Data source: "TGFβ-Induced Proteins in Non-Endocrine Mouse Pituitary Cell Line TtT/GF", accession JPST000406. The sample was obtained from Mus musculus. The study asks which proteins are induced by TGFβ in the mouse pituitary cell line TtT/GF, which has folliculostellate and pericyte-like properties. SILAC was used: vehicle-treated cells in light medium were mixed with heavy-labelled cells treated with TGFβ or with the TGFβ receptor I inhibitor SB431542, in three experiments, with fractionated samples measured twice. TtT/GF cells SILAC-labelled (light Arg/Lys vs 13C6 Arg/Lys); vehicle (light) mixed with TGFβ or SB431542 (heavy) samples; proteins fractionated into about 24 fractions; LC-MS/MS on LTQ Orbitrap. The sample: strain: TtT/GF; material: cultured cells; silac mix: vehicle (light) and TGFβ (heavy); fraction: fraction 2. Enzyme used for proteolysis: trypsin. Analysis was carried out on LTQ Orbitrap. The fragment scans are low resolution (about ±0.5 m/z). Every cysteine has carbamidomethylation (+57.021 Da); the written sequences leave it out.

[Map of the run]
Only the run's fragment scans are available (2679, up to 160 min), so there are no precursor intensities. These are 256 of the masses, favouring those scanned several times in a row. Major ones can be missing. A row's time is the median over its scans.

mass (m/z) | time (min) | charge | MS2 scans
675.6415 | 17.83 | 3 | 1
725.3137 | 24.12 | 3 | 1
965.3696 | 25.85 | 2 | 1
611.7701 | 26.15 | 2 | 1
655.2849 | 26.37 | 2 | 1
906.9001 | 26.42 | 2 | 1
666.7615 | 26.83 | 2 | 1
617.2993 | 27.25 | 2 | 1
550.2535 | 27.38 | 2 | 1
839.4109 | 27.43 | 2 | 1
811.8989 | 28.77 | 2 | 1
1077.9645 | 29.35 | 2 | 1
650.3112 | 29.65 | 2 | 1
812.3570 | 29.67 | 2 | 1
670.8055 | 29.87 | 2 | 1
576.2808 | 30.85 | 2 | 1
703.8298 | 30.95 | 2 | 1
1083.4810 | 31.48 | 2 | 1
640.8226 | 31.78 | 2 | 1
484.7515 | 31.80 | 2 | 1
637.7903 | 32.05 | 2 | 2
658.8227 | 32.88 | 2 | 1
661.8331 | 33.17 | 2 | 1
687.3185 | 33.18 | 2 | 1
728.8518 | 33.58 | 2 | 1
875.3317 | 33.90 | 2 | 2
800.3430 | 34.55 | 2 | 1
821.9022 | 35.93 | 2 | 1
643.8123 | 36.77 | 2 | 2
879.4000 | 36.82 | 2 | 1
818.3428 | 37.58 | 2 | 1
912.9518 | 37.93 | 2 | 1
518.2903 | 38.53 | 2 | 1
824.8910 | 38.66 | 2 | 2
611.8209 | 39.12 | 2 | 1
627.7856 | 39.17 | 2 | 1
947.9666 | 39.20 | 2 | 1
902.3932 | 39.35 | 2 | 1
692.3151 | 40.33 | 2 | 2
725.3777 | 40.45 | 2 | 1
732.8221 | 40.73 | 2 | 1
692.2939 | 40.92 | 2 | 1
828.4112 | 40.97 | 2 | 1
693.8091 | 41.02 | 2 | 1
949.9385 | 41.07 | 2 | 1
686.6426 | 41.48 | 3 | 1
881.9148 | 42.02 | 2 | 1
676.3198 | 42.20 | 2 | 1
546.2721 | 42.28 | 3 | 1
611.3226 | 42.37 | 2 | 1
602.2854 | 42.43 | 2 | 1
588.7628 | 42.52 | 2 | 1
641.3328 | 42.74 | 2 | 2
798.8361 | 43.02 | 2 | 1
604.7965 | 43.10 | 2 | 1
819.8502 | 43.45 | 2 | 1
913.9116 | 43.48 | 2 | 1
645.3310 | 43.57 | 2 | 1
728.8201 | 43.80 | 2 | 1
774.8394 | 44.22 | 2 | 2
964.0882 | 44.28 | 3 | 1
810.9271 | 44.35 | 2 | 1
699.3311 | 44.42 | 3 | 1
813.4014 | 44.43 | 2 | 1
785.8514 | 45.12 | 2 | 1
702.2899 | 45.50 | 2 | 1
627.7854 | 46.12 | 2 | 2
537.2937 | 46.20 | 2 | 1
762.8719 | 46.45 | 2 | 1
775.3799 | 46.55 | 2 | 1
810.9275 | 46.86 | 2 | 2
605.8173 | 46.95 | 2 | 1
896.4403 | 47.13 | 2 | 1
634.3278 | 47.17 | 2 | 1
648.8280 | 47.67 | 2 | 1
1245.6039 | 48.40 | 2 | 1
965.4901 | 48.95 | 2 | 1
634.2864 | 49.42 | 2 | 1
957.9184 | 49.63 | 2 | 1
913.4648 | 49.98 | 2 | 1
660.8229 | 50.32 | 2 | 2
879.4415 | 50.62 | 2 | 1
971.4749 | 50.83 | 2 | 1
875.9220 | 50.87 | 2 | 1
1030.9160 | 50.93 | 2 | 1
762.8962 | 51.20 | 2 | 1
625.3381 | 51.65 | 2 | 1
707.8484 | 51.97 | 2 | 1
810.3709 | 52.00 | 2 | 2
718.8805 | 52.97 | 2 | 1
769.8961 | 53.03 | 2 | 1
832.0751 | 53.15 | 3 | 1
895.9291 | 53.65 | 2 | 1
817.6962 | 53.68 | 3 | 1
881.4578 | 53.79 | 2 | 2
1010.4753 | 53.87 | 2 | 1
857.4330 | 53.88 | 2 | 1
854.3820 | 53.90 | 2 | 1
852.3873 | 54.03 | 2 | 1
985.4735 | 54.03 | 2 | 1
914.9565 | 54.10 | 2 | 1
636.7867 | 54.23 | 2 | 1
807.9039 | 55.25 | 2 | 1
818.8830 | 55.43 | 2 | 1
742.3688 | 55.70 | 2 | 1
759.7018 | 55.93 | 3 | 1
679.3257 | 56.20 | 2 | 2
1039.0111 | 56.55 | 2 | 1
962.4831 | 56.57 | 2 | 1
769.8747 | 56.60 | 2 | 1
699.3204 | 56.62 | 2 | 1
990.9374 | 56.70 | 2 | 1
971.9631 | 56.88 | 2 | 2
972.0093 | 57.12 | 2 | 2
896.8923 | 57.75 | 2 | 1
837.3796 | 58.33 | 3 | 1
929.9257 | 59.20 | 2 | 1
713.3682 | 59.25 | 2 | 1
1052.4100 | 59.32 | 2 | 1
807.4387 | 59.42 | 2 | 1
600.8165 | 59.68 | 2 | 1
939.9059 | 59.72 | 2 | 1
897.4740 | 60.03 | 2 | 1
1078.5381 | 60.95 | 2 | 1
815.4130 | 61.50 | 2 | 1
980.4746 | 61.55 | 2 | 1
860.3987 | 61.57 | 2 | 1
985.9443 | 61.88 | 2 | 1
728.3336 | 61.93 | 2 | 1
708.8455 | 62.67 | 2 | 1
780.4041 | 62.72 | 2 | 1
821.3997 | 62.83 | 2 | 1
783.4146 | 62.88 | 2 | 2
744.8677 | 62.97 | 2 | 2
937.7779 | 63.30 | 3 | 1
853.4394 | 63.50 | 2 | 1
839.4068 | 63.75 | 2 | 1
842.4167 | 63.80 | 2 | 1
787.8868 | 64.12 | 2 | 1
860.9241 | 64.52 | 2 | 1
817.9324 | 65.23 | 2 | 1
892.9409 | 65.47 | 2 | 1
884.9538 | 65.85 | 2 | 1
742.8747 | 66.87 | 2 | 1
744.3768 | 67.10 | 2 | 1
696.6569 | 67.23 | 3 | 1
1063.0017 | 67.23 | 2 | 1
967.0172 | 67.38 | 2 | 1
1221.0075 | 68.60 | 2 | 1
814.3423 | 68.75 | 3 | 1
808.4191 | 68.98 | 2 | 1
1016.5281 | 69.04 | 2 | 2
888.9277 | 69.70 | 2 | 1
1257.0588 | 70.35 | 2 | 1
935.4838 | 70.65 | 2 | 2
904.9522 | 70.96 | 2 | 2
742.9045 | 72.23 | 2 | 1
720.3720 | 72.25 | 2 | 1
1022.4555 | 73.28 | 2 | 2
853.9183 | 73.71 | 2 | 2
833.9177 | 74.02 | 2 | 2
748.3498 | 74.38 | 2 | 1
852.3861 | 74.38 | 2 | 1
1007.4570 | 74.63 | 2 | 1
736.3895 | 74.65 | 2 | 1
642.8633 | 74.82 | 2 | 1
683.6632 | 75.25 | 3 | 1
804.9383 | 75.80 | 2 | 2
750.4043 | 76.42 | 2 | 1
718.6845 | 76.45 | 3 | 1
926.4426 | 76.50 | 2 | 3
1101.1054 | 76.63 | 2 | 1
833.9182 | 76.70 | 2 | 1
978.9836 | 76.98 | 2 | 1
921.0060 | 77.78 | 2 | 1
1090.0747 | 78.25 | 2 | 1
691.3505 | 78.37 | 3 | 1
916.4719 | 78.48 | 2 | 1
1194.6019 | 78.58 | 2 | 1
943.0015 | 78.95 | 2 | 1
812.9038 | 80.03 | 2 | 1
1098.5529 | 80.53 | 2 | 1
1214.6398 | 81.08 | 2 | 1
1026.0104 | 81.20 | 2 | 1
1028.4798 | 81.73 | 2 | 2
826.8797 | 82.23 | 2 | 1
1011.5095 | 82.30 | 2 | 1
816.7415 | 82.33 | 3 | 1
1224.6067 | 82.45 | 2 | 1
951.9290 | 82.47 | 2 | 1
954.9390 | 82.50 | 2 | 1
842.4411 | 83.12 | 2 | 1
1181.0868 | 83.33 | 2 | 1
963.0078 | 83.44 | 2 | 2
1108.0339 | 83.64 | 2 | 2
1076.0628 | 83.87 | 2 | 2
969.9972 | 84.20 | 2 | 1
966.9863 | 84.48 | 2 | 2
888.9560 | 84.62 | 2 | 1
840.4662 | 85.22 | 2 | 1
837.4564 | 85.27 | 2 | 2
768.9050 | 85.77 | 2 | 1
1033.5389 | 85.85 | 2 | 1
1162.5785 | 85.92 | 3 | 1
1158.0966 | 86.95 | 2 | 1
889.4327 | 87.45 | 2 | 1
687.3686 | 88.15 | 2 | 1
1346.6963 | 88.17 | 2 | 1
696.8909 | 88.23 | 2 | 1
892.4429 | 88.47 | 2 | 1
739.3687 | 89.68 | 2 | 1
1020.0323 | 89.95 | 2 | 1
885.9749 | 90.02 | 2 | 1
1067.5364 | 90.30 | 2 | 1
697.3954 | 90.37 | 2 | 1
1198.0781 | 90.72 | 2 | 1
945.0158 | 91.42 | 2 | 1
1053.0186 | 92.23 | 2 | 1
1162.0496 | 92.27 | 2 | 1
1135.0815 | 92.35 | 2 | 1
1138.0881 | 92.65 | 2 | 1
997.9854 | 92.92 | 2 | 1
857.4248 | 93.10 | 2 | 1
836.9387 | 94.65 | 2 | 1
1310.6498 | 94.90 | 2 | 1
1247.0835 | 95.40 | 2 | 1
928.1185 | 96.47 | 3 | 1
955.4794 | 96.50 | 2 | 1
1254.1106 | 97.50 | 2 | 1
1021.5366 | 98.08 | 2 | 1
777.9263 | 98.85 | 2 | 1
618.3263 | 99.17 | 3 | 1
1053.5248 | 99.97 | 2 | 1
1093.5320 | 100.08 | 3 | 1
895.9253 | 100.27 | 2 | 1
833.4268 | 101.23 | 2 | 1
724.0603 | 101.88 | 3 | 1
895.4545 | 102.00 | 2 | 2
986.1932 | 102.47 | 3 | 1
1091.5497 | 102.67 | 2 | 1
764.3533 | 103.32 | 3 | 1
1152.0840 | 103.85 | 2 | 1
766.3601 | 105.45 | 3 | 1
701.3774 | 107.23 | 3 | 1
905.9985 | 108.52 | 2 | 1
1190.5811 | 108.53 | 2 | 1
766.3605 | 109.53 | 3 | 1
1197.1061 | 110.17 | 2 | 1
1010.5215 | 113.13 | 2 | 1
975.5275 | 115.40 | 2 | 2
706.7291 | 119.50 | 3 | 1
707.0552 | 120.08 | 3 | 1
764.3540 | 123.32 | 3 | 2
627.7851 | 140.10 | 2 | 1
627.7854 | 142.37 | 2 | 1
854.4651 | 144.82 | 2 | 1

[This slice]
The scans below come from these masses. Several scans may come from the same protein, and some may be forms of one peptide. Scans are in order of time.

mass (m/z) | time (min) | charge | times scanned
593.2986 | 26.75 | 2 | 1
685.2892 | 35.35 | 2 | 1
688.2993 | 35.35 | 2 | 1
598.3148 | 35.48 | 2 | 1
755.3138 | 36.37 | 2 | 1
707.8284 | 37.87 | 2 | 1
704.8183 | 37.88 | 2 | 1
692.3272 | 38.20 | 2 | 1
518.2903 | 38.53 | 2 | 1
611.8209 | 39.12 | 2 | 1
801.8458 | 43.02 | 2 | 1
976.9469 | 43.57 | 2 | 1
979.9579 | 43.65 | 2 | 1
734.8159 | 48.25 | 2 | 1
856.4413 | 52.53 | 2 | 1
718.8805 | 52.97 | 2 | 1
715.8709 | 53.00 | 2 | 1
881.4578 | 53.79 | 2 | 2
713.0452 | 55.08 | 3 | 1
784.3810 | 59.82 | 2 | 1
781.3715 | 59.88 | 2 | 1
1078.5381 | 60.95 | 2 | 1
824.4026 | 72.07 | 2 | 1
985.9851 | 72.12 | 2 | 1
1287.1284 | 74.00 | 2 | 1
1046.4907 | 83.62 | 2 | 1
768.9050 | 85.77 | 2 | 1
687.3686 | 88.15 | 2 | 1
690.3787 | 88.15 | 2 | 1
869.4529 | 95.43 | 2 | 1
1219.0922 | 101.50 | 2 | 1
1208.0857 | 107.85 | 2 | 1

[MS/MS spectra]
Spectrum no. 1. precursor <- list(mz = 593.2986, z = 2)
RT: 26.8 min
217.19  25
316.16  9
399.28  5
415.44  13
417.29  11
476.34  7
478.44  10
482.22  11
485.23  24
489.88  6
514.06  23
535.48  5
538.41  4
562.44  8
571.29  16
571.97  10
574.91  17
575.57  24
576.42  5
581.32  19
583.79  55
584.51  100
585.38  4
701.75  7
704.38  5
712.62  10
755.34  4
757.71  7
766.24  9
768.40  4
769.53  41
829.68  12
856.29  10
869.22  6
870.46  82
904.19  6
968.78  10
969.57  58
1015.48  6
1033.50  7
Explained peaks: {"482.22": "y4", "712.62": "y6", "769.53": "y7", "870.46": "y8", "969.57": "y9", "485.23": "y9++", "217.19": "b2", "316.16": "b3", "417.29": "b4", "704.38": "b7", "1033.50": "b10", "476.34": "y9-H2O++", "399.28": "b4-H2O", "1015.48": "b10-H2O", "584.51": "precursor-H2O++"}
Suggested sequence: SEVTGETSLEK[+6.0201] 0.99
Protein: Interferon-activable protein 204 (Ifi204, P0DOV2) (or a close relative)

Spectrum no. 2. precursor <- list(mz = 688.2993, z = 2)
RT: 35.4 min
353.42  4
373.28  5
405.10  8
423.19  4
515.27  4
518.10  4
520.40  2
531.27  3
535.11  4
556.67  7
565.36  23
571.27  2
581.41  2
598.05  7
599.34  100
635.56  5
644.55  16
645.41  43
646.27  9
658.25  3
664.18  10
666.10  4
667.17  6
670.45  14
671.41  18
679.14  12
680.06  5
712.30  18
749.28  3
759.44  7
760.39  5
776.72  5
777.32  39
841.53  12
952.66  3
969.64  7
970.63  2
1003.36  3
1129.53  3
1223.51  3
Explained peaks: {"373.28": "y3", "599.34": "y5", "712.30": "y6", "841.53": "y7", "969.64": "y8", "1129.53": "y9", "565.36": "y9++", "535.11": "b4", "664.18": "b5", "777.32": "b6", "1003.36": "b8", "1223.51": "b10", "581.41": "y5-H2O", "518.10": "b4-NH3", "759.44": "b6-H2O", "749.28": "a6", "679.14": "precursor-H2O++", "970.63": "y8 isotope"}
Suggested sequence: MDCQEIPEGYK[+6.0201] 0.99
Protein: Filamin-B (Flnb, Q80X90)

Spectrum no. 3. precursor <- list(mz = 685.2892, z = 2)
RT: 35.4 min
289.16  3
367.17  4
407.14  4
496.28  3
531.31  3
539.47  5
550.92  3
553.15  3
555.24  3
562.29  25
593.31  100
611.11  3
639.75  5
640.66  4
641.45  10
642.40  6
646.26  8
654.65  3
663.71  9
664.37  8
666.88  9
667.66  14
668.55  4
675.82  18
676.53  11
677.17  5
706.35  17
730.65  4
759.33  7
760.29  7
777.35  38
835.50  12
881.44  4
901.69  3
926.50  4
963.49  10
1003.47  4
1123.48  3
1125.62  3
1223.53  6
Relative to scan 2, the neutral mass is about 6.02 Da lighter. Shared peaks include scan 2's b6, b8 and b10. Shifted by that mass: scan 2's y3 to 367.17, y5 to 593.31, y6 to 706.35, y7 to 835.50, y8 to 963.49.
Explained peaks: {"367.17": "y3", "496.28": "y4", "593.31": "y5", "706.35": "y6", "835.50": "y7", "963.49": "y8", "1123.48": "y9", "562.29": "y9++", "407.14": "b3", "777.35": "b6", "1003.47": "b8", "1223.53": "b10", "646.26": "b5-H2O", "759.33": "b6-H2O", "760.29": "b6-NH3", "676.53": "precursor-H2O++"}
Suggested sequence: MDCQEIPEGYK 0.99
Protein: Filamin-B (Flnb, Q80X90)

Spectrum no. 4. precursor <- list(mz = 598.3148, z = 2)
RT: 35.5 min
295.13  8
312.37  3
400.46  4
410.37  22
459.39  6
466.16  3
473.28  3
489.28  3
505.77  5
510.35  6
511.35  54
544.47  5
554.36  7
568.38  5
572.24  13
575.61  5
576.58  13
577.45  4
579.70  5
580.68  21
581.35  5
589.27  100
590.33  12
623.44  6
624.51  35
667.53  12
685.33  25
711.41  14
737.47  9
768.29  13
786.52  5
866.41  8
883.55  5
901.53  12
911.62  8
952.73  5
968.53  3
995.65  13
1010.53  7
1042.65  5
Explained peaks: {"295.13": "y2", "410.37": "y3", "511.35": "y4", "624.51": "y5", "737.47": "y6", "866.41": "y7", "995.65": "y8", "459.39": "b4", "572.24": "b5", "685.33": "b6", "786.52": "b7", "901.53": "b8", "312.37": "b3-H2O", "554.36": "b5-H2O", "667.53": "b6-H2O", "883.55": "b8-H2O", "589.27": "precursor-H2O++"}
Suggested sequence: VTEELLTDNR[+6.0201] 0.99
Protein: Signal recognition particle subunit SRP68 (Srp68, Q8BMA6)

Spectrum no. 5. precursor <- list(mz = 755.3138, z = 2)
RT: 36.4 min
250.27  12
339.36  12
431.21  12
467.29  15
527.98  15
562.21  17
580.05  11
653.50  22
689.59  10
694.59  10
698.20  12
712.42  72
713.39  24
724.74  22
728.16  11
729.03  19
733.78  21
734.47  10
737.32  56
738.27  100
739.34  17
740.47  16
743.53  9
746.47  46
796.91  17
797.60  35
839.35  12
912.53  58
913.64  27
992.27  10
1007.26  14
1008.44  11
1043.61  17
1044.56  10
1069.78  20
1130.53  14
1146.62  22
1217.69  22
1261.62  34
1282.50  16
Explained peaks: {"339.36": "y3", "653.50": "y5", "740.47": "y6", "797.60": "y7", "912.53": "y8", "1043.61": "y9", "1130.53": "y10", "1217.69": "y11", "467.29": "b4", "713.39": "b6", "839.35": "b8-H2O", "746.47": "precursor-H2O++", "913.64": "y8 isotope", "1044.56": "y9 isotope"}
Suggested sequence: EYSSMDGSWQEGK[+6.0201] 0.99
Protein: Sphingosine-1-phosphate lyase 1 (Sgpl1, Q8R0X7)

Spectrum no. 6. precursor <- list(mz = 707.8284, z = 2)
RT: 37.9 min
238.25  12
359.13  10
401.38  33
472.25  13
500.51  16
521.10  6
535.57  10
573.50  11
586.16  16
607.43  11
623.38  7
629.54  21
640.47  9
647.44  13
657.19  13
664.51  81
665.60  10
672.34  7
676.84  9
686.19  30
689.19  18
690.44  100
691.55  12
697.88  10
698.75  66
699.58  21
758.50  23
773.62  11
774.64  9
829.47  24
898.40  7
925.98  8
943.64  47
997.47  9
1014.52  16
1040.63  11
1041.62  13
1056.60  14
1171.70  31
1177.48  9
Explained peaks: {"238.25": "y2", "401.38": "y3", "500.51": "y4", "629.54": "y5", "758.50": "y6", "829.47": "y7", "943.64": "y8", "1056.60": "y9", "1171.70": "y10", "359.13": "b3", "472.25": "b4", "1014.52": "b9", "1177.48": "b10", "898.40": "b8-NH3", "997.47": "b9-NH3", "698.75": "precursor-H2O++"}
Suggested sequence: NEDLNAEEVYGR[+6.0201] 0.99
Protein: Lanosterol 14-alpha demethylase (Cyp51a1, Q8K0C4)

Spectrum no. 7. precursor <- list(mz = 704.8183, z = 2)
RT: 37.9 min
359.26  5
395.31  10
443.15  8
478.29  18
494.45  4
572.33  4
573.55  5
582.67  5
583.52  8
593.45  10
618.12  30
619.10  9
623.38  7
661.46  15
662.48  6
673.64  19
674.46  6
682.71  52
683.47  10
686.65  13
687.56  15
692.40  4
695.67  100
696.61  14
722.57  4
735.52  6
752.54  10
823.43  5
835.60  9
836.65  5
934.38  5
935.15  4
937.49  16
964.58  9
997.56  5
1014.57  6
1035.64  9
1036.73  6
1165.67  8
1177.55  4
Relative to scan 6, the neutral mass is about 6.02 Da lighter. The peaks in common include scan 6's b3, b9 and b10. Moved by the same mass: scan 6's y3 to 395.31, y4 to 494.45, y5 to 623.38, y6 to 752.54, y7 to 823.43.
Explained peaks: {"395.31": "y3", "494.45": "y4", "623.38": "y5", "752.54": "y6", "823.43": "y7", "937.49": "y8", "1165.67": "y10", "583.52": "y10++", "359.26": "b3", "1014.57": "b9", "1177.55": "b10", "735.52": "y6-NH3", "997.56": "b9-NH3", "695.67": "precursor-H2O++"}
Suggested sequence: NEDLNAEEVYGR 0.99
Protein: Lanosterol 14-alpha demethylase (Cyp51a1, Q8K0C4)

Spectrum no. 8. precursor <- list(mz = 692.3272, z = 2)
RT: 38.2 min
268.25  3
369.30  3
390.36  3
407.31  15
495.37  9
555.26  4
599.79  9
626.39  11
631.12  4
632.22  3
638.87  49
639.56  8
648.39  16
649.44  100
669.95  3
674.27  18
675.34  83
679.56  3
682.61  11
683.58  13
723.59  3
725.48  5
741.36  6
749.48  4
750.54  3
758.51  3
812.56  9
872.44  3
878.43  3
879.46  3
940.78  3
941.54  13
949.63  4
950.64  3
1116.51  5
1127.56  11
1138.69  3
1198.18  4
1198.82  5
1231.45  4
Explained peaks: {"268.25": "y2", "495.37": "y4", "626.39": "y5", "725.48": "y6", "812.56": "y7", "941.54": "y8", "1127.56": "y10", "599.79": "y11++", "758.51": "b8", "1116.51": "b11", "1231.45": "b12", "555.26": "b6-NH3", "741.36": "b8-NH3", "872.44": "b9-NH3", "683.58": "precursor-H2O++"}
Suggested sequence: ANAGEESVMNLDK[+6.0201] 0.99
Protein: Succinate dehydrogenase [ubiquinone] flavoprotein subunit, mitochondrial (Sdha, Q8K2B3)

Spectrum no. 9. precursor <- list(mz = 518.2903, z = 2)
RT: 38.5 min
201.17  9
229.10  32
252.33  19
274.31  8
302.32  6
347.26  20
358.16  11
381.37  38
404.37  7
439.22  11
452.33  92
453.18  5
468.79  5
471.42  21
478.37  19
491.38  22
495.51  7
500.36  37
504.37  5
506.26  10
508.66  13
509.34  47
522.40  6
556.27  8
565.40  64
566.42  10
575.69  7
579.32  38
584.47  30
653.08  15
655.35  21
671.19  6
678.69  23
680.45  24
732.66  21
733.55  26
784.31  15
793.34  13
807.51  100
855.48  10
Explained peaks: {"252.33": "y2", "381.37": "y3", "452.33": "y4", "565.40": "y5", "678.69": "y6", "807.51": "y7", "404.37": "y7++", "468.79": "y8++", "229.10": "b2", "358.16": "b3", "471.42": "b4", "584.47": "b5", "655.35": "b6", "784.31": "b7", "855.48": "b8", "201.17": "a2", "509.34": "precursor-H2O++"}
Suggested sequence: VEELLAEAR[+6.0201] 0.99
Protein: Galactokinase (Galk1, Q9R0N0)

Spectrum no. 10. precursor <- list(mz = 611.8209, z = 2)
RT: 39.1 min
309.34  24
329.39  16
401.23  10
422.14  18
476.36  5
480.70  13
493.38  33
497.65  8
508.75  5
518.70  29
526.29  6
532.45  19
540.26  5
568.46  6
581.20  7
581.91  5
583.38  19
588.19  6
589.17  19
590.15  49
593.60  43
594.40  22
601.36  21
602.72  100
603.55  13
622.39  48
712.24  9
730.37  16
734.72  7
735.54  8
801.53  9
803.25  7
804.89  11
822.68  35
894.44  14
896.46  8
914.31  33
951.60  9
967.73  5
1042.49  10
Explained peaks: {"309.34": "y2", "493.38": "y4", "622.39": "y5", "735.54": "y6", "822.68": "y7", "951.60": "y8", "401.23": "b4", "601.36": "b6", "730.37": "b7", "801.53": "b8", "1042.49": "b10", "896.46": "b9-H2O", "583.38": "y10++ or b6-H2O", "602.72": "precursor-H2O++"}
Suggested sequence: GDVESIEAIQR[+6.0201] 0.99
Protein: Leucine-rich PPR motif-containing protein, mitochondrial (Lrpprc, Q6PB66)

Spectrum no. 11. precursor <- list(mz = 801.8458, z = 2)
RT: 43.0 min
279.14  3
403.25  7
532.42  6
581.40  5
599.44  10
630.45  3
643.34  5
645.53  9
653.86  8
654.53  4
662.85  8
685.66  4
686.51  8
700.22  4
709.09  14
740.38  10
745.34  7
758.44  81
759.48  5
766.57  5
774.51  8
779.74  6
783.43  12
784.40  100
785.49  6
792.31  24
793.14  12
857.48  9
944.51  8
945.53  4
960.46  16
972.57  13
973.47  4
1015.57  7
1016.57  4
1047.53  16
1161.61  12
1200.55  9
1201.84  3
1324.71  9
Explained peaks: {"403.25": "y3", "532.42": "y4", "645.53": "y5", "774.51": "y6", "960.46": "y8", "1047.53": "y9", "1161.61": "y10", "581.40": "y10++", "1324.71": "y11", "662.85": "y11++", "279.14": "b2", "643.34": "b5", "700.22": "b6", "1200.55": "b10", "653.86": "y11-H2O++"}
Suggested sequence: YDYNSGEELESYK[+6.0201] 0.99
Protein: Serine-threonine kinase receptor-associated protein (Strap, Q9Z1Z2)

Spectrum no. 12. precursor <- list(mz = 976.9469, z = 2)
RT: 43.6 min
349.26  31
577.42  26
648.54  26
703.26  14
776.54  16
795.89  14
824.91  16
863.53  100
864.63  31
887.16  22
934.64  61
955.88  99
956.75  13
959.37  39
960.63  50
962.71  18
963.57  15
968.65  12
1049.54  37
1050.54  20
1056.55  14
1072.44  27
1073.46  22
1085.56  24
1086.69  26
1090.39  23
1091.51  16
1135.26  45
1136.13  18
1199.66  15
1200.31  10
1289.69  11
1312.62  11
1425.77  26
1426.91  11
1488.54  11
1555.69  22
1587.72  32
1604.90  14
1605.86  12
Explained peaks: {"349.26": "y3", "577.42": "y5", "648.54": "y6", "776.54": "y7", "863.53": "y8", "962.71": "y9", "1049.54": "y10", "1425.77": "y13", "1604.90": "b16", "864.63": "y8 isotope", "1050.54": "y10 isotope", "1426.91": "y13 isotope", "1605.86": "b16 isotope"}
Suggested sequence: AANAAENDFSVSQAEVSSR 0.90
Protein: ATP-binding cassette sub-family F member 1 (Abcf1, Q6P542)

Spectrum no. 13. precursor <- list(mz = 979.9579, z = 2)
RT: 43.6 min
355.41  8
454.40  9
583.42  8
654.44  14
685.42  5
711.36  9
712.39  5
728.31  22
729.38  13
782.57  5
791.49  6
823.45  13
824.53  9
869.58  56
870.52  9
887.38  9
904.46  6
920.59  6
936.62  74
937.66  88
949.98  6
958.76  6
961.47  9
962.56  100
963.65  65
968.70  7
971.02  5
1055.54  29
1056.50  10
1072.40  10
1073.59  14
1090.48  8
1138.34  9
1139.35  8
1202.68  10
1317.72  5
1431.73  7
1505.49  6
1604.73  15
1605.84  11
Against scan 12, this peptide measures about 6.02 Da heavier. The peaks in common include scan 12's b16. Shifted by that mass: that scan's y3 to 355.41, y5 to 583.42, y6 to 654.44, y7 to 782.57, y8 to 869.58.
Explained peaks: {"355.41": "y3", "454.40": "y4", "583.42": "y5", "654.44": "y6", "782.57": "y7", "869.58": "y8", "968.70": "y9", "1055.54": "y10", "1202.68": "y11", "1317.72": "y12", "1431.73": "y13", "904.46": "b9", "1090.48": "b11", "1505.49": "b15", "1604.73": "b16", "887.38": "b9-NH3", "1072.40": "b11-H2O", "1073.59": "b11-NH3", "971.02": "precursor-H2O++", "870.52": "y8 isotope", "1056.50": "y10 isotope", "1605.84": "b16 isotope"}
Suggested sequence: AANAAENDFSVSQAEVSSR[+6.0201] 0.99
Protein: ATP-binding cassette sub-family F member 1 (Abcf1, Q6P542)

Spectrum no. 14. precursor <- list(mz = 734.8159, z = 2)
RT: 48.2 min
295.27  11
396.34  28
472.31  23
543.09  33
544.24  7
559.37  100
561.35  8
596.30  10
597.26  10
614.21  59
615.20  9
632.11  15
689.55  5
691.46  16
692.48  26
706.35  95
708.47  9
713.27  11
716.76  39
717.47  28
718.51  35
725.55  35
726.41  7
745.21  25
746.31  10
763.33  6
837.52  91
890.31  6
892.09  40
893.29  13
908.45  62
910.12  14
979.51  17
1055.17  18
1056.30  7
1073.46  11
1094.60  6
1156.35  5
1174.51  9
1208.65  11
Explained peaks: {"295.27": "y2", "396.34": "y3", "559.37": "y4", "706.35": "y5", "837.52": "y6", "908.45": "y7", "979.51": "y8", "1094.60": "y9", "1208.65": "y10", "561.35": "b5", "632.11": "b6", "763.33": "b7", "1073.46": "b9", "1174.51": "b10", "689.55": "y5-NH3", "890.31": "y7-H2O", "472.31": "b4-H2O", "543.09": "b5-H2O", "614.21": "b6-H2O", "745.21": "b7-H2O", "1156.35": "b10-H2O", "725.55": "precursor-H2O++", "615.20": "b6-H2O isotope"}
Suggested sequence: EMNDAAMFYTNR[+6.0201] 0.99
Protein: Adenylyl cyclase-associated protein 1 (Cap1, P40124)

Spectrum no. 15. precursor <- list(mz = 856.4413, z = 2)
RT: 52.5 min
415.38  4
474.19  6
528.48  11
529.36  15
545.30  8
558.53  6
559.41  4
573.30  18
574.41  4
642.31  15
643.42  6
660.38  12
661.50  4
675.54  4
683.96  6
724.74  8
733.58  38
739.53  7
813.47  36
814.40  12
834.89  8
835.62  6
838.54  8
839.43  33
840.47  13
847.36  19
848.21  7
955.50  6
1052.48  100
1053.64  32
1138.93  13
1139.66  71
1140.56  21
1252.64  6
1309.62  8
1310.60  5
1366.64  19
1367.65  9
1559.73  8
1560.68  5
Explained peaks: {"1052.48": "y9", "1139.66": "y10", "1252.64": "y11", "1309.62": "y12", "1366.64": "y13", "683.96": "y13++", "733.58": "y14++", "573.30": "b6", "660.38": "b7", "1559.73": "b15", "642.31": "b7-H2O", "545.30": "a6", "847.36": "precursor-H2O++", "574.41": "b6 isotope", "643.42": "b7-H2O isotope", "661.50": "b7 isotope", "1053.64": "y9 isotope", "1140.56": "y10 isotope", "1310.60": "y12 isotope", "1367.65": "y13 isotope", "1560.68": "b15 isotope"}
Suggested sequence: VFVGGLSPDTSEEQIK[+6.0201] 0.99
Protein: Heterogeneous nuclear ribonucleoprotein D-like (Hnrnpdl, Q9Z130)

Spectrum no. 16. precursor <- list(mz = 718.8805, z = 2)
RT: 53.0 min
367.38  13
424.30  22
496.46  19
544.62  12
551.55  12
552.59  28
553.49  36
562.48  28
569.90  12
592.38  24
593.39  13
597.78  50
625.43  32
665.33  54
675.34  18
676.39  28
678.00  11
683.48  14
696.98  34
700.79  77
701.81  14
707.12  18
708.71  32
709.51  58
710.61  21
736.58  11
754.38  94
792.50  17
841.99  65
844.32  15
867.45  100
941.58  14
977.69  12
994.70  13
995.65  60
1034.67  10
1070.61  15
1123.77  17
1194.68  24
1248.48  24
Explained peaks: {"367.38": "y3", "496.46": "y4", "625.43": "y5", "754.38": "y6", "867.45": "y7", "995.65": "y8", "1123.77": "y9", "562.48": "y9++", "1194.68": "y10", "597.78": "y10++", "683.48": "b6", "941.58": "b8", "1070.61": "b9", "977.69": "y8-H2O", "424.30": "b4-H2O", "553.49": "y9-H2O++ or b5-NH3", "709.51": "precursor-H2O++"}
Suggested sequence: ELAQQIEEETIK[+6.0201] 0.99
Protein: Probable ATP-dependent RNA helicase DDX23 (Ddx23, D3Z0M9)

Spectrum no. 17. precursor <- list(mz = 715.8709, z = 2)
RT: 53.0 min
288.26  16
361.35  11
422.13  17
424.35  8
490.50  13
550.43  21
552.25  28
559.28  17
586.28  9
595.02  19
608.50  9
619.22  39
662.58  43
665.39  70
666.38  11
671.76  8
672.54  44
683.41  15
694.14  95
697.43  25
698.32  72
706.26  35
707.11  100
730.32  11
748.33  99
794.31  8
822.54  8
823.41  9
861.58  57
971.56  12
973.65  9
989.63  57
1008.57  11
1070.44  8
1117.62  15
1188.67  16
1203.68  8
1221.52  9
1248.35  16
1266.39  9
Against scan 16, the neutral mass is about 6.02 Da lighter. The peaks in common include scan 16's b6 and b9. Moved by the same mass: that scan's y3 to 361.35, y4 to 490.50, y5 to 619.22, y6 to 748.33, y7 to 861.58.
Explained peaks: {"361.35": "y3", "490.50": "y4", "619.22": "y5", "748.33": "y6", "861.58": "y7", "989.63": "y8", "1117.62": "y9", "559.28": "y9++", "1188.67": "y10", "595.02": "y10++", "683.41": "b6", "1070.44": "b9", "730.32": "y6-H2O", "971.56": "y8-H2O", "550.43": "y9-H2O++", "424.35": "b4-H2O", "552.25": "b5-H2O", "665.39": "b6-H2O", "794.31": "b7-H2O", "707.11": "precursor-H2O++"}
Suggested sequence: ELAQQIEEETIK 0.99
Protein: Probable ATP-dependent RNA helicase DDX23 (Ddx23, D3Z0M9)

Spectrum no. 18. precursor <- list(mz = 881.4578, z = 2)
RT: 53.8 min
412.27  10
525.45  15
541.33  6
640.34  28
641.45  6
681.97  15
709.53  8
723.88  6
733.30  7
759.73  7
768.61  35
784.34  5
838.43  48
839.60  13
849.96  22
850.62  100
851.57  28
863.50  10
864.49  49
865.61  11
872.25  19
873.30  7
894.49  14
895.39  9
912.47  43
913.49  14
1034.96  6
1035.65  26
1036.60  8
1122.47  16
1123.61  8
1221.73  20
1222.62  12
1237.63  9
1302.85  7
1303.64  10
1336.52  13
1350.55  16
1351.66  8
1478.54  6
Explained peaks: {"412.27": "y3", "525.45": "y4", "640.34": "y5", "850.62": "y7", "1035.65": "y9", "1221.73": "y11", "1336.52": "y12", "733.30": "y13++", "768.61": "y14++", "541.33": "b5", "784.34": "b8", "912.47": "b9", "1122.47": "b11", "1237.63": "b12", "1350.55": "b13", "1478.54": "b14", "723.88": "y13-H2O++", "709.53": "b7-H2O", "894.49": "b9-H2O", "872.25": "precursor-H2O++", "641.45": "y5 isotope", "851.57": "y7 isotope", "895.39": "b9-H2O isotope", "913.49": "b9 isotope", "1036.60": "y9 isotope", "1123.61": "b11 isotope", "1222.62": "y11 isotope", "1351.66": "b13 isotope"}
Suggested sequence: ILAQDGEGQPIDIQMK[+6.0201] 0.99
Protein: Filamin-B (Flnb, Q80X90)

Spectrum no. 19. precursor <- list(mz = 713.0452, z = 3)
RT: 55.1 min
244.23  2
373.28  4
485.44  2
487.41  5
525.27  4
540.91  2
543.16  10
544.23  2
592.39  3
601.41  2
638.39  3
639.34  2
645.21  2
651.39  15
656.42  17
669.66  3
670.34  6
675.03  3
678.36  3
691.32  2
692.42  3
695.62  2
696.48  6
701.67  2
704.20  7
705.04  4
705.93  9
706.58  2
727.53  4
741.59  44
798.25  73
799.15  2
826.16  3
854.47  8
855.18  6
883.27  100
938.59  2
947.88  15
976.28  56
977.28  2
Explained peaks: {"485.44": "y8++", "592.39": "y10++", "705.93": "y12++", "741.59": "y13++", "798.25": "y14++", "883.27": "y16++", "947.88": "y17++", "976.28": "y18++", "651.39": "y18+++", "244.23": "b3", "373.28": "b4", "543.16": "b6", "727.53": "b8", "638.39": "b7-H2O", "656.42": "b7 or y11++", "544.23": "b6 isotope"}
Suggested sequence: DAGEGLLAVQITDQEGK[+6.0201]PQR[+6.0201] 0.99
Protein: Filamin-B (Flnb, Q80X90)

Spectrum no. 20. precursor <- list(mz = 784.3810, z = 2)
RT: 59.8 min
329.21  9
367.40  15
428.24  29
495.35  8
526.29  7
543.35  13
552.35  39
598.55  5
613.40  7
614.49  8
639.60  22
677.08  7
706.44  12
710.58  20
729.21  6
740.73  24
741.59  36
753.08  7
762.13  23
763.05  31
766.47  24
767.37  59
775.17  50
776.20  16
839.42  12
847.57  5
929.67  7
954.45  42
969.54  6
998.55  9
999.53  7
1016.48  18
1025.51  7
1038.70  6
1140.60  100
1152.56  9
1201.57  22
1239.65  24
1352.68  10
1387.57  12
Explained peaks: {"367.40": "y2", "495.35": "y3", "552.35": "y4", "710.58": "y6", "839.42": "y7", "954.45": "y8", "1140.60": "y9", "1239.65": "y10", "1352.68": "y11", "677.08": "y11++", "329.21": "b3", "428.24": "b4", "614.49": "b5", "1016.48": "b9", "1201.57": "b11", "1387.57": "b12", "998.55": "b9-H2O", "775.17": "precursor-H2O++"}
Suggested sequence: TNLVWDEASGQWR[+6.0201] 0.99
Protein: Ribosome biogenesis regulatory protein homolog (Rrs1, Q9CYH6)

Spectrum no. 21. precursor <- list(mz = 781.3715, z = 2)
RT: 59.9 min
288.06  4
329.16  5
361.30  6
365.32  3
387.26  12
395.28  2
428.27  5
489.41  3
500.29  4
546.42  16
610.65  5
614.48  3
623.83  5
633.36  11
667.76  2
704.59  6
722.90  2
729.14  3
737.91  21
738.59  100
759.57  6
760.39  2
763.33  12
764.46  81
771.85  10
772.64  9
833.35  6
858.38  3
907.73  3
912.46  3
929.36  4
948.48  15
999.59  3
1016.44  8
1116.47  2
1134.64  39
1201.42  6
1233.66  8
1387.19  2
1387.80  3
Relative to scan 20, this peptide measures about 6.02 Da lighter. The peaks in common include scan 20's b3, b4, b5, b9, b11 and b12. Shifted by that mass: that scan's y2 to 361.30, y3 to 489.41, y4 to 546.42, y6 to 704.59, y7 to 833.35.
Explained peaks: {"361.30": "y2", "489.41": "y3", "546.42": "y4", "633.36": "y5", "704.59": "y6", "833.35": "y7", "948.48": "y8", "1134.64": "y9", "1233.66": "y10", "329.16": "b3", "428.27": "b4", "614.48": "b5", "858.38": "b7", "929.36": "b8", "1016.44": "b9", "1201.42": "b11", "1387.80": "b12", "1116.47": "y9-H2O", "912.46": "b8-NH3", "999.59": "b9-NH3"}
Suggested sequence: TNLVWDEASGQWR 0.99
Protein: Ribosome biogenesis regulatory protein homolog (Rrs1, Q9CYH6)

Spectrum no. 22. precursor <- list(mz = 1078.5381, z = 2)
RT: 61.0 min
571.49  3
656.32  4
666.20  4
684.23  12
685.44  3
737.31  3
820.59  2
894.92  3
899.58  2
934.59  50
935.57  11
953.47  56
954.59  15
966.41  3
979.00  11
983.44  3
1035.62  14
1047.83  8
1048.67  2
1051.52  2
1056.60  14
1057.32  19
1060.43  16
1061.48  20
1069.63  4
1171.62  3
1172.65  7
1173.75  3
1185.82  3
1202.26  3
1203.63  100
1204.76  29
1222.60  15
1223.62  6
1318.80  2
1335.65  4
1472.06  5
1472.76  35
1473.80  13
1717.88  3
Explained peaks: {"934.59": "y8", "1203.63": "y11", "1472.76": "y14", "571.49": "b5", "684.23": "b6", "953.47": "b9", "1222.60": "b12", "820.59": "b8-H2O", "1717.88": "b17-NH3", "656.32": "a6", "1069.63": "precursor-H2O++", "954.59": "b9 isotope", "1204.76": "y11 isotope", "1223.62": "b12 isotope", "1473.80": "y14 isotope"}
Suggested sequence: LPLCSLPGDPGDGPQTELQR[+6.0201] 0.90
Protein: Ataxin-7-like protein 3B (Atxn7l3b, Q3UD01)

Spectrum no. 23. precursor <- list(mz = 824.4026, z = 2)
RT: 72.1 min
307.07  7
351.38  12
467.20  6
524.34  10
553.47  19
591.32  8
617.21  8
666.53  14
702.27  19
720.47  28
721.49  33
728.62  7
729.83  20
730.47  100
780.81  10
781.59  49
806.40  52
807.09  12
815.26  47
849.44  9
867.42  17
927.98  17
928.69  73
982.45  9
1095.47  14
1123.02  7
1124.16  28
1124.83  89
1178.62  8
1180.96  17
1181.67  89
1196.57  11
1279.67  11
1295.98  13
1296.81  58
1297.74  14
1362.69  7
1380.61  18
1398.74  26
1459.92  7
Explained peaks: {"351.38": "y3", "553.47": "y5", "666.53": "y6", "781.59": "y7", "928.69": "y8", "1124.83": "y10", "1181.67": "y11", "591.32": "y11++", "1296.81": "y12", "1459.92": "y13", "730.47": "y13++", "467.20": "b4", "524.34": "b5", "720.47": "b7", "867.42": "b8", "982.45": "b9", "1095.47": "b10", "1196.57": "b11", "1297.74": "b12", "1398.74": "b13", "721.49": "y13-H2O++", "849.44": "b8-H2O", "1178.62": "b11-H2O", "1279.67": "b12-H2O", "815.26": "precursor-H2O++"}
Suggested sequence: GMYDGPVFDLTTTPK[+6.0201] 0.99
Protein: Dihydropyrimidinase-related protein 3 (Dpysl3, Q62188)

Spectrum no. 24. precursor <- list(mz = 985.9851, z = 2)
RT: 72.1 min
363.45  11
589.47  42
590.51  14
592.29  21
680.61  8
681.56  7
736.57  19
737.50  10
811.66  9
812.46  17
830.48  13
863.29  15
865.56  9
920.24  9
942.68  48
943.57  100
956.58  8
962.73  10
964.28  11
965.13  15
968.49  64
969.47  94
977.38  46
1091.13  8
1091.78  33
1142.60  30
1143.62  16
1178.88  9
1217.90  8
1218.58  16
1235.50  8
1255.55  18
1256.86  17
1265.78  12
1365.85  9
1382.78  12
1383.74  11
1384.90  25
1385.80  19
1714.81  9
Explained peaks: {"363.45": "y3", "589.47": "y5", "736.57": "y6", "865.56": "y7", "1142.60": "y9", "1255.55": "y10", "1384.90": "y11", "1235.50": "b10", "1382.78": "b11", "962.73": "y8-NH3", "811.66": "b7-H2O", "812.46": "b7-NH3", "1217.90": "b10-H2O", "1218.58": "b10-NH3", "977.38": "precursor-H2O++", "590.51": "y5 isotope", "737.50": "y6 isotope", "1143.62": "y9 isotope", "1383.74": "b11 isotope", "1385.80": "y11 isotope"}
Suggested sequence: QETEVELYNEFPEPIK[+6.0201] 0.90
Protein: Ras-related protein Rab-7a (Rab7a, P51150)

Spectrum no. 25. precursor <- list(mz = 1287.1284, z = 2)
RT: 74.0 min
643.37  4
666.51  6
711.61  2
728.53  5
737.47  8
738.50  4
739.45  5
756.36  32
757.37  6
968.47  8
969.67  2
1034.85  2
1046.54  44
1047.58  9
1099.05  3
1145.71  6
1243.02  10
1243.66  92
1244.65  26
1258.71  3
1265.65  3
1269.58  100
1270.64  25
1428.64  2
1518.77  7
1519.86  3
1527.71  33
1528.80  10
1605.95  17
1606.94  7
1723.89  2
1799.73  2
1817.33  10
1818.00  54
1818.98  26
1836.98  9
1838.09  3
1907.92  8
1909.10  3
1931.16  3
Explained peaks: {"666.51": "y6", "737.47": "y7", "1046.54": "y10", "1145.71": "y11", "1258.71": "y12", "711.61": "y13++", "1518.77": "y14", "1605.95": "y15", "1818.00": "y17", "1931.16": "y18", "1034.85": "y19++", "1099.05": "y20++", "643.37": "b5", "756.36": "b6", "968.47": "b8", "1428.64": "b12", "1527.71": "b13", "1723.89": "b15", "1836.98": "b16", "1907.92": "b17", "739.45": "b6-NH3", "728.53": "a6", "757.37": "b6 isotope", "969.67": "b8 isotope", "1047.58": "y10 isotope", "1519.86": "y14 isotope", "1528.80": "b13 isotope", "1838.09": "b16 isotope", "1909.10": "b17 isotope"}
Suggested sequence: FNDEHIPDSPYLVPVIAPSDDAR[+6.0201] 0.99
Protein: Filamin-B (Flnb, Q80X90)

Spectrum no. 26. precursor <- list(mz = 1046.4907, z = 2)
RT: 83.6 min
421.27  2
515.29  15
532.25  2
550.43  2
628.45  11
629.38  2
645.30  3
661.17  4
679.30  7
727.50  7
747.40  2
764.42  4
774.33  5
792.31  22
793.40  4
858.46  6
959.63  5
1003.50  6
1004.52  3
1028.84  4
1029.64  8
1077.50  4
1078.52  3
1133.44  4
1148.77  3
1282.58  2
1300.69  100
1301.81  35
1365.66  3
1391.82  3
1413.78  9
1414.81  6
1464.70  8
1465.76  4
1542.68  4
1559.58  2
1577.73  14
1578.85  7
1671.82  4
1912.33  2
Explained peaks: {"515.29": "y4", "628.45": "y5", "727.50": "y6", "858.46": "y7", "959.63": "y8", "1300.69": "y11", "1413.78": "y12", "1542.68": "y13", "1671.82": "y14", "421.27": "b3", "550.43": "b4", "679.30": "b5", "792.31": "b6", "1133.44": "b9", "1365.66": "b11", "1464.70": "b12", "1577.73": "b13", "1282.58": "y11-H2O", "532.25": "b4-H2O", "661.17": "b5-H2O", "774.33": "b6-H2O", "764.42": "a6", "629.38": "y5 isotope", "793.40": "b6 isotope", "1301.81": "y11 isotope", "1414.81": "y12 isotope", "1465.76": "b12 isotope", "1578.85": "b13 isotope"}
Suggested sequence: CFIEEIPDETMVIGNYR[+6.0201] 0.99
Protein: Transmembrane emp24 domain-containing protein 4 (Tmed4, Q8R1V4) (or a close relative)

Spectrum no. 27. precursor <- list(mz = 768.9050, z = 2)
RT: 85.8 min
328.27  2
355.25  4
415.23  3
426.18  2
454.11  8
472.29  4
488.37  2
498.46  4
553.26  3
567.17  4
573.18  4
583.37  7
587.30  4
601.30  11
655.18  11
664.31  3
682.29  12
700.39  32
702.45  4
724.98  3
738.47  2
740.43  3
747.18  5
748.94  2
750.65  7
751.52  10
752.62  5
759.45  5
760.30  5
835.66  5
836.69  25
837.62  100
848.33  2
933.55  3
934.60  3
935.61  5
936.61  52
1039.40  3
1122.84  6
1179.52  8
Explained peaks: {"498.46": "y4", "740.43": "y6", "837.62": "y7", "936.61": "y8", "1179.52": "y10", "655.18": "y11++", "415.23": "b4", "601.30": "b5", "700.39": "b6", "1039.40": "b9", "583.37": "b5-H2O", "682.29": "b6-H2O", "573.18": "a5"}
Suggested sequence: LDEGWVPLETMIK[+6.0201] 0.99
Protein: Lupus La protein homolog (Ssb, P32067)

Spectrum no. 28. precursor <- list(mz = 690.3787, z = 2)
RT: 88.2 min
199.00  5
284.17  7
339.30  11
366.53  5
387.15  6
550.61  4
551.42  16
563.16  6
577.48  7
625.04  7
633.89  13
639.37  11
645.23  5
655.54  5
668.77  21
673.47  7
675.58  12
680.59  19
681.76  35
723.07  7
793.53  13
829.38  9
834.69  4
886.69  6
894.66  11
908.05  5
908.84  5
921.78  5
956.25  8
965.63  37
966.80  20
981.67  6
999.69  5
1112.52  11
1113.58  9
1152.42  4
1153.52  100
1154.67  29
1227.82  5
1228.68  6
Explained peaks: {"551.42": "y5", "680.59": "y6", "793.53": "y7", "965.63": "y9", "1153.52": "y11", "577.48": "y11++", "633.89": "y12++", "284.17": "b3", "829.38": "b8", "886.69": "b9", "999.69": "b10", "1112.52": "b11", "1227.82": "b12", "625.04": "y12-H2O++", "981.67": "b10-H2O", "387.15": "a4", "681.76": "precursor-H2O++", "966.80": "y9 isotope", "1113.58": "b11 isotope", "1154.67": "y11 isotope"}
Suggested sequence: LLGMGDIEGLIDK[+6.0201] 0.99
Protein: Signal recognition particle subunit SRP54 (Srp54, P14576)

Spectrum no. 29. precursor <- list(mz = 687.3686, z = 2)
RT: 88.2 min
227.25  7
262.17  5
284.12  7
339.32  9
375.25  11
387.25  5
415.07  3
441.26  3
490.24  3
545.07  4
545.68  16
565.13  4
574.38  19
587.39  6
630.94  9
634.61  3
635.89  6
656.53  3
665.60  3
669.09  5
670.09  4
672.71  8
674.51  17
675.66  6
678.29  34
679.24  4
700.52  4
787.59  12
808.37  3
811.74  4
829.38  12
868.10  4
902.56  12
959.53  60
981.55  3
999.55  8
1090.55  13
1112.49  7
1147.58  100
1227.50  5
Relative to scan 28, the neutral mass is about 6.02 Da lighter. Shared peaks include that scan's b3, b8, b10, b11 and b12. Shifted by that mass, divided by the ion's charge: that scan's y6 to 674.51, y7 to 787.59, y9 to 959.53, y11 to 1147.58, y11++ to 574.38.
Explained peaks: {"262.17": "y2", "375.25": "y3", "674.51": "y6", "787.59": "y7", "902.56": "y8", "959.53": "y9", "1090.55": "y10", "1147.58": "y11", "574.38": "y11++", "630.94": "y12++", "227.25": "b2", "284.12": "b3", "415.07": "b4", "587.39": "b6", "700.52": "b7", "829.38": "b8", "999.55": "b10", "1112.49": "b11", "1227.50": "b12", "656.53": "y6-H2O", "981.55": "b10-H2O", "387.25": "a4", "545.68": "y10++ or y5", "678.29": "precursor-H2O++", "675.66": "y6 isotope"}
Suggested sequence: LLGMGDIEGLIDK 0.99
Protein: Signal recognition particle subunit SRP54 (Srp54, P14576)

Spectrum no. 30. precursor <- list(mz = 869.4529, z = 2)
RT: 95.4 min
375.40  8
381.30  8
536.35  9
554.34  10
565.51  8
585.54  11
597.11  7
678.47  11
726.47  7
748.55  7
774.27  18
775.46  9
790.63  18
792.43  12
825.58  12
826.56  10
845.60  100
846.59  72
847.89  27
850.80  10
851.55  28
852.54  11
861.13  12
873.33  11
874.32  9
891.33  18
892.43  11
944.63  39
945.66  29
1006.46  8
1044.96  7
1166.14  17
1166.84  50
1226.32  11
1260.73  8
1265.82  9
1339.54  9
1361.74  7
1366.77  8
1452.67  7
Explained peaks: {"381.30": "y3", "565.51": "y5", "678.47": "y6", "1006.46": "y9", "1166.84": "y10", "1265.82": "y11", "1366.77": "y12", "748.55": "y13++", "554.34": "b5-H2O", "1452.67": "b13-H2O"}
Suggested sequence: ELETVCNDVLALLDK[+6.0201] 0.99
Protein: 14-3-3 protein eta (Ywhah, P68510)

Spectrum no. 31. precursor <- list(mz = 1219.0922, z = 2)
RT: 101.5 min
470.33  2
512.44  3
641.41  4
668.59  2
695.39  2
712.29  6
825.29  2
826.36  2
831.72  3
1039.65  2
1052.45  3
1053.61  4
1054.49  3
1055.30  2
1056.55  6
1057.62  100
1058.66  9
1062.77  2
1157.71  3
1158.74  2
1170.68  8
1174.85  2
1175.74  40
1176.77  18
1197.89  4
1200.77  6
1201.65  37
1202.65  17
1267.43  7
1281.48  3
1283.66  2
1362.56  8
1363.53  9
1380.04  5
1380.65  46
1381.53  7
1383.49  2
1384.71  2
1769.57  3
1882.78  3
Explained peaks: {"668.59": "y5", "831.72": "y6", "1057.62": "y8", "1170.68": "y9", "1283.66": "y10", "1267.43": "b10", "1380.65": "b11", "1769.57": "b14", "1882.78": "b15", "1039.65": "y8-H2O", "1362.56": "b11-H2O", "1363.53": "b11-NH3", "1058.66": "y8 isotope", "1381.53": "b11 isotope"}
Suggested sequence: VFIM[+15.9949]DNCEELIPEYLNFIR[+6.0201] 0.90
Protein: Heat shock protein HSP 90-alpha (Hsp90aa1, P07901)

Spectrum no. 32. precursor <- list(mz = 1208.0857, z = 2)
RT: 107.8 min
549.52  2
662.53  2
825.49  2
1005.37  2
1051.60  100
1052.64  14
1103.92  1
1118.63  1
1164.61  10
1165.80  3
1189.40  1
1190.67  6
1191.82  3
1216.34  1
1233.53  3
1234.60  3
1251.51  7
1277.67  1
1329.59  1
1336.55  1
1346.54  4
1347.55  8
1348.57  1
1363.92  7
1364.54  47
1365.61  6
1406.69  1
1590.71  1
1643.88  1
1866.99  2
Explained peaks: {"825.49": "y6", "1051.60": "y8", "1164.61": "y9", "1251.51": "b10", "1364.54": "b11", "1590.71": "b13", "1233.53": "b10-H2O", "1346.54": "b11-H2O", "1347.55": "b11-NH3", "1052.64": "y8 isotope", "1165.80": "y9 isotope", "1348.57": "b11-NH3 isotope", "1365.61": "b11 isotope"}
Suggested sequence: VFIMDNCEELIPEYLNFIR 0.90
Protein: Heat shock protein HSP 90-alpha (Hsp90aa1, P07901)

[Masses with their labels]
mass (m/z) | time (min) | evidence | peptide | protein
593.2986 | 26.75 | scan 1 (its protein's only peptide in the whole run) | SEVTGETSLEK[+6.0201] | Ifi204 (or a close relative) (rests on one peptide)
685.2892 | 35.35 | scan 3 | MDCQEIPEGYK | Flnb
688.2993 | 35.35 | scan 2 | MDCQEIPEGYK[+6.0201] | Flnb
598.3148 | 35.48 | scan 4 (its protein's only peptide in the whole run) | VTEELLTDNR[+6.0201] | Srp68 (rests on one peptide)
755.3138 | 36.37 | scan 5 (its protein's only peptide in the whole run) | EYSSMDGSWQEGK[+6.0201] | Sgpl1 (rests on one peptide)
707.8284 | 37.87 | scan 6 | NEDLNAEEVYGR[+6.0201] | Cyp51a1
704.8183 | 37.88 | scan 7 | NEDLNAEEVYGR | Cyp51a1
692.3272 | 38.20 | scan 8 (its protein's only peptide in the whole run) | ANAGEESVMNLDK[+6.0201] | Sdha (rests on one peptide)
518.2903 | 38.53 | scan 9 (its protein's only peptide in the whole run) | VEELLAEAR[+6.0201] | Galk1 (rests on one peptide)
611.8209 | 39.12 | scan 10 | GDVESIEAIQR[+6.0201] | Lrpprc
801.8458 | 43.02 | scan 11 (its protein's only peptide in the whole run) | YDYNSGEELESYK[+6.0201] | Strap (rests on one peptide)
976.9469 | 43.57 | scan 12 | AANAAENDFSVSQAEVSSR | Abcf1
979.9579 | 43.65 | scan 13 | AANAAENDFSVSQAEVSSR[+6.0201] | Abcf1
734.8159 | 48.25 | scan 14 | EMNDAAMFYTNR[+6.0201] | Cap1
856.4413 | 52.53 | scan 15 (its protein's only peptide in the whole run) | VFVGGLSPDTSEEQIK[+6.0201] | Hnrnpdl (rests on one peptide)
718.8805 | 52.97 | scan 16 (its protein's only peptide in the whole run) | ELAQQIEEETIK[+6.0201] | Ddx23 (rests on one peptide)
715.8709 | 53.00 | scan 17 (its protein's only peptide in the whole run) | ELAQQIEEETIK | Ddx23 (rests on one peptide)
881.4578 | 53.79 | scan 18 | ILAQDGEGQPIDIQMK[+6.0201] | Flnb
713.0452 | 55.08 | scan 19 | DAGEGLLAVQITDQEGK[+6.0201]PQR[+6.0201] | Flnb
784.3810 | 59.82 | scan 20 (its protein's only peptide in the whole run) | TNLVWDEASGQWR[+6.0201] | Rrs1 (rests on one peptide)
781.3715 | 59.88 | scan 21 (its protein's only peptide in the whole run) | TNLVWDEASGQWR | Rrs1 (rests on one peptide)
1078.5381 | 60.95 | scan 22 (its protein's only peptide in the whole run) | LPLCSLPGDPGDGPQTELQR[+6.0201] | Atxn7l3b (rests on one peptide)
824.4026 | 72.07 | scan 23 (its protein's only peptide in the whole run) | GMYDGPVFDLTTTPK[+6.0201] | Dpysl3 (rests on one peptide)
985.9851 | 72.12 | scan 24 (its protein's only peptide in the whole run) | QETEVELYNEFPEPIK[+6.0201] | Rab7a (rests on one peptide)
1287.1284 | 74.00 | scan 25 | FNDEHIPDSPYLVPVIAPSDDAR[+6.0201] | Flnb
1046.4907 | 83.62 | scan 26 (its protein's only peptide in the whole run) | CFIEEIPDETMVIGNYR[+6.0201] | Tmed4 (or a close relative) (rests on one peptide)
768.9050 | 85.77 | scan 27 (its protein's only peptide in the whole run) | LDEGWVPLETMIK[+6.0201] | Ssb (rests on one peptide)
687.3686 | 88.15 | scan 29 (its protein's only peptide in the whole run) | LLGMGDIEGLIDK | Srp54 (rests on one peptide)
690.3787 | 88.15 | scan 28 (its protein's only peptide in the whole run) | LLGMGDIEGLIDK[+6.0201] | Srp54 (rests on one peptide)
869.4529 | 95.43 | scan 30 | ELETVCNDVLALLDK[+6.0201] | Ywhah
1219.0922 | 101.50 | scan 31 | VFIM[+15.9949]DNCEELIPEYLNFIR[+6.0201] | Hsp90aa1
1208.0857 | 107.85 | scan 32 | VFIMDNCEELIPEYLNFIR | Hsp90aa1

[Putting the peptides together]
- Scans 2, 3, 18, 19 and 25: 4 peptides of Filamin-B (Flnb, Q80X90). These scans cover residues 682-697, 1546-1565, 2266-2288 and 2429-2439 of its 2602 residues.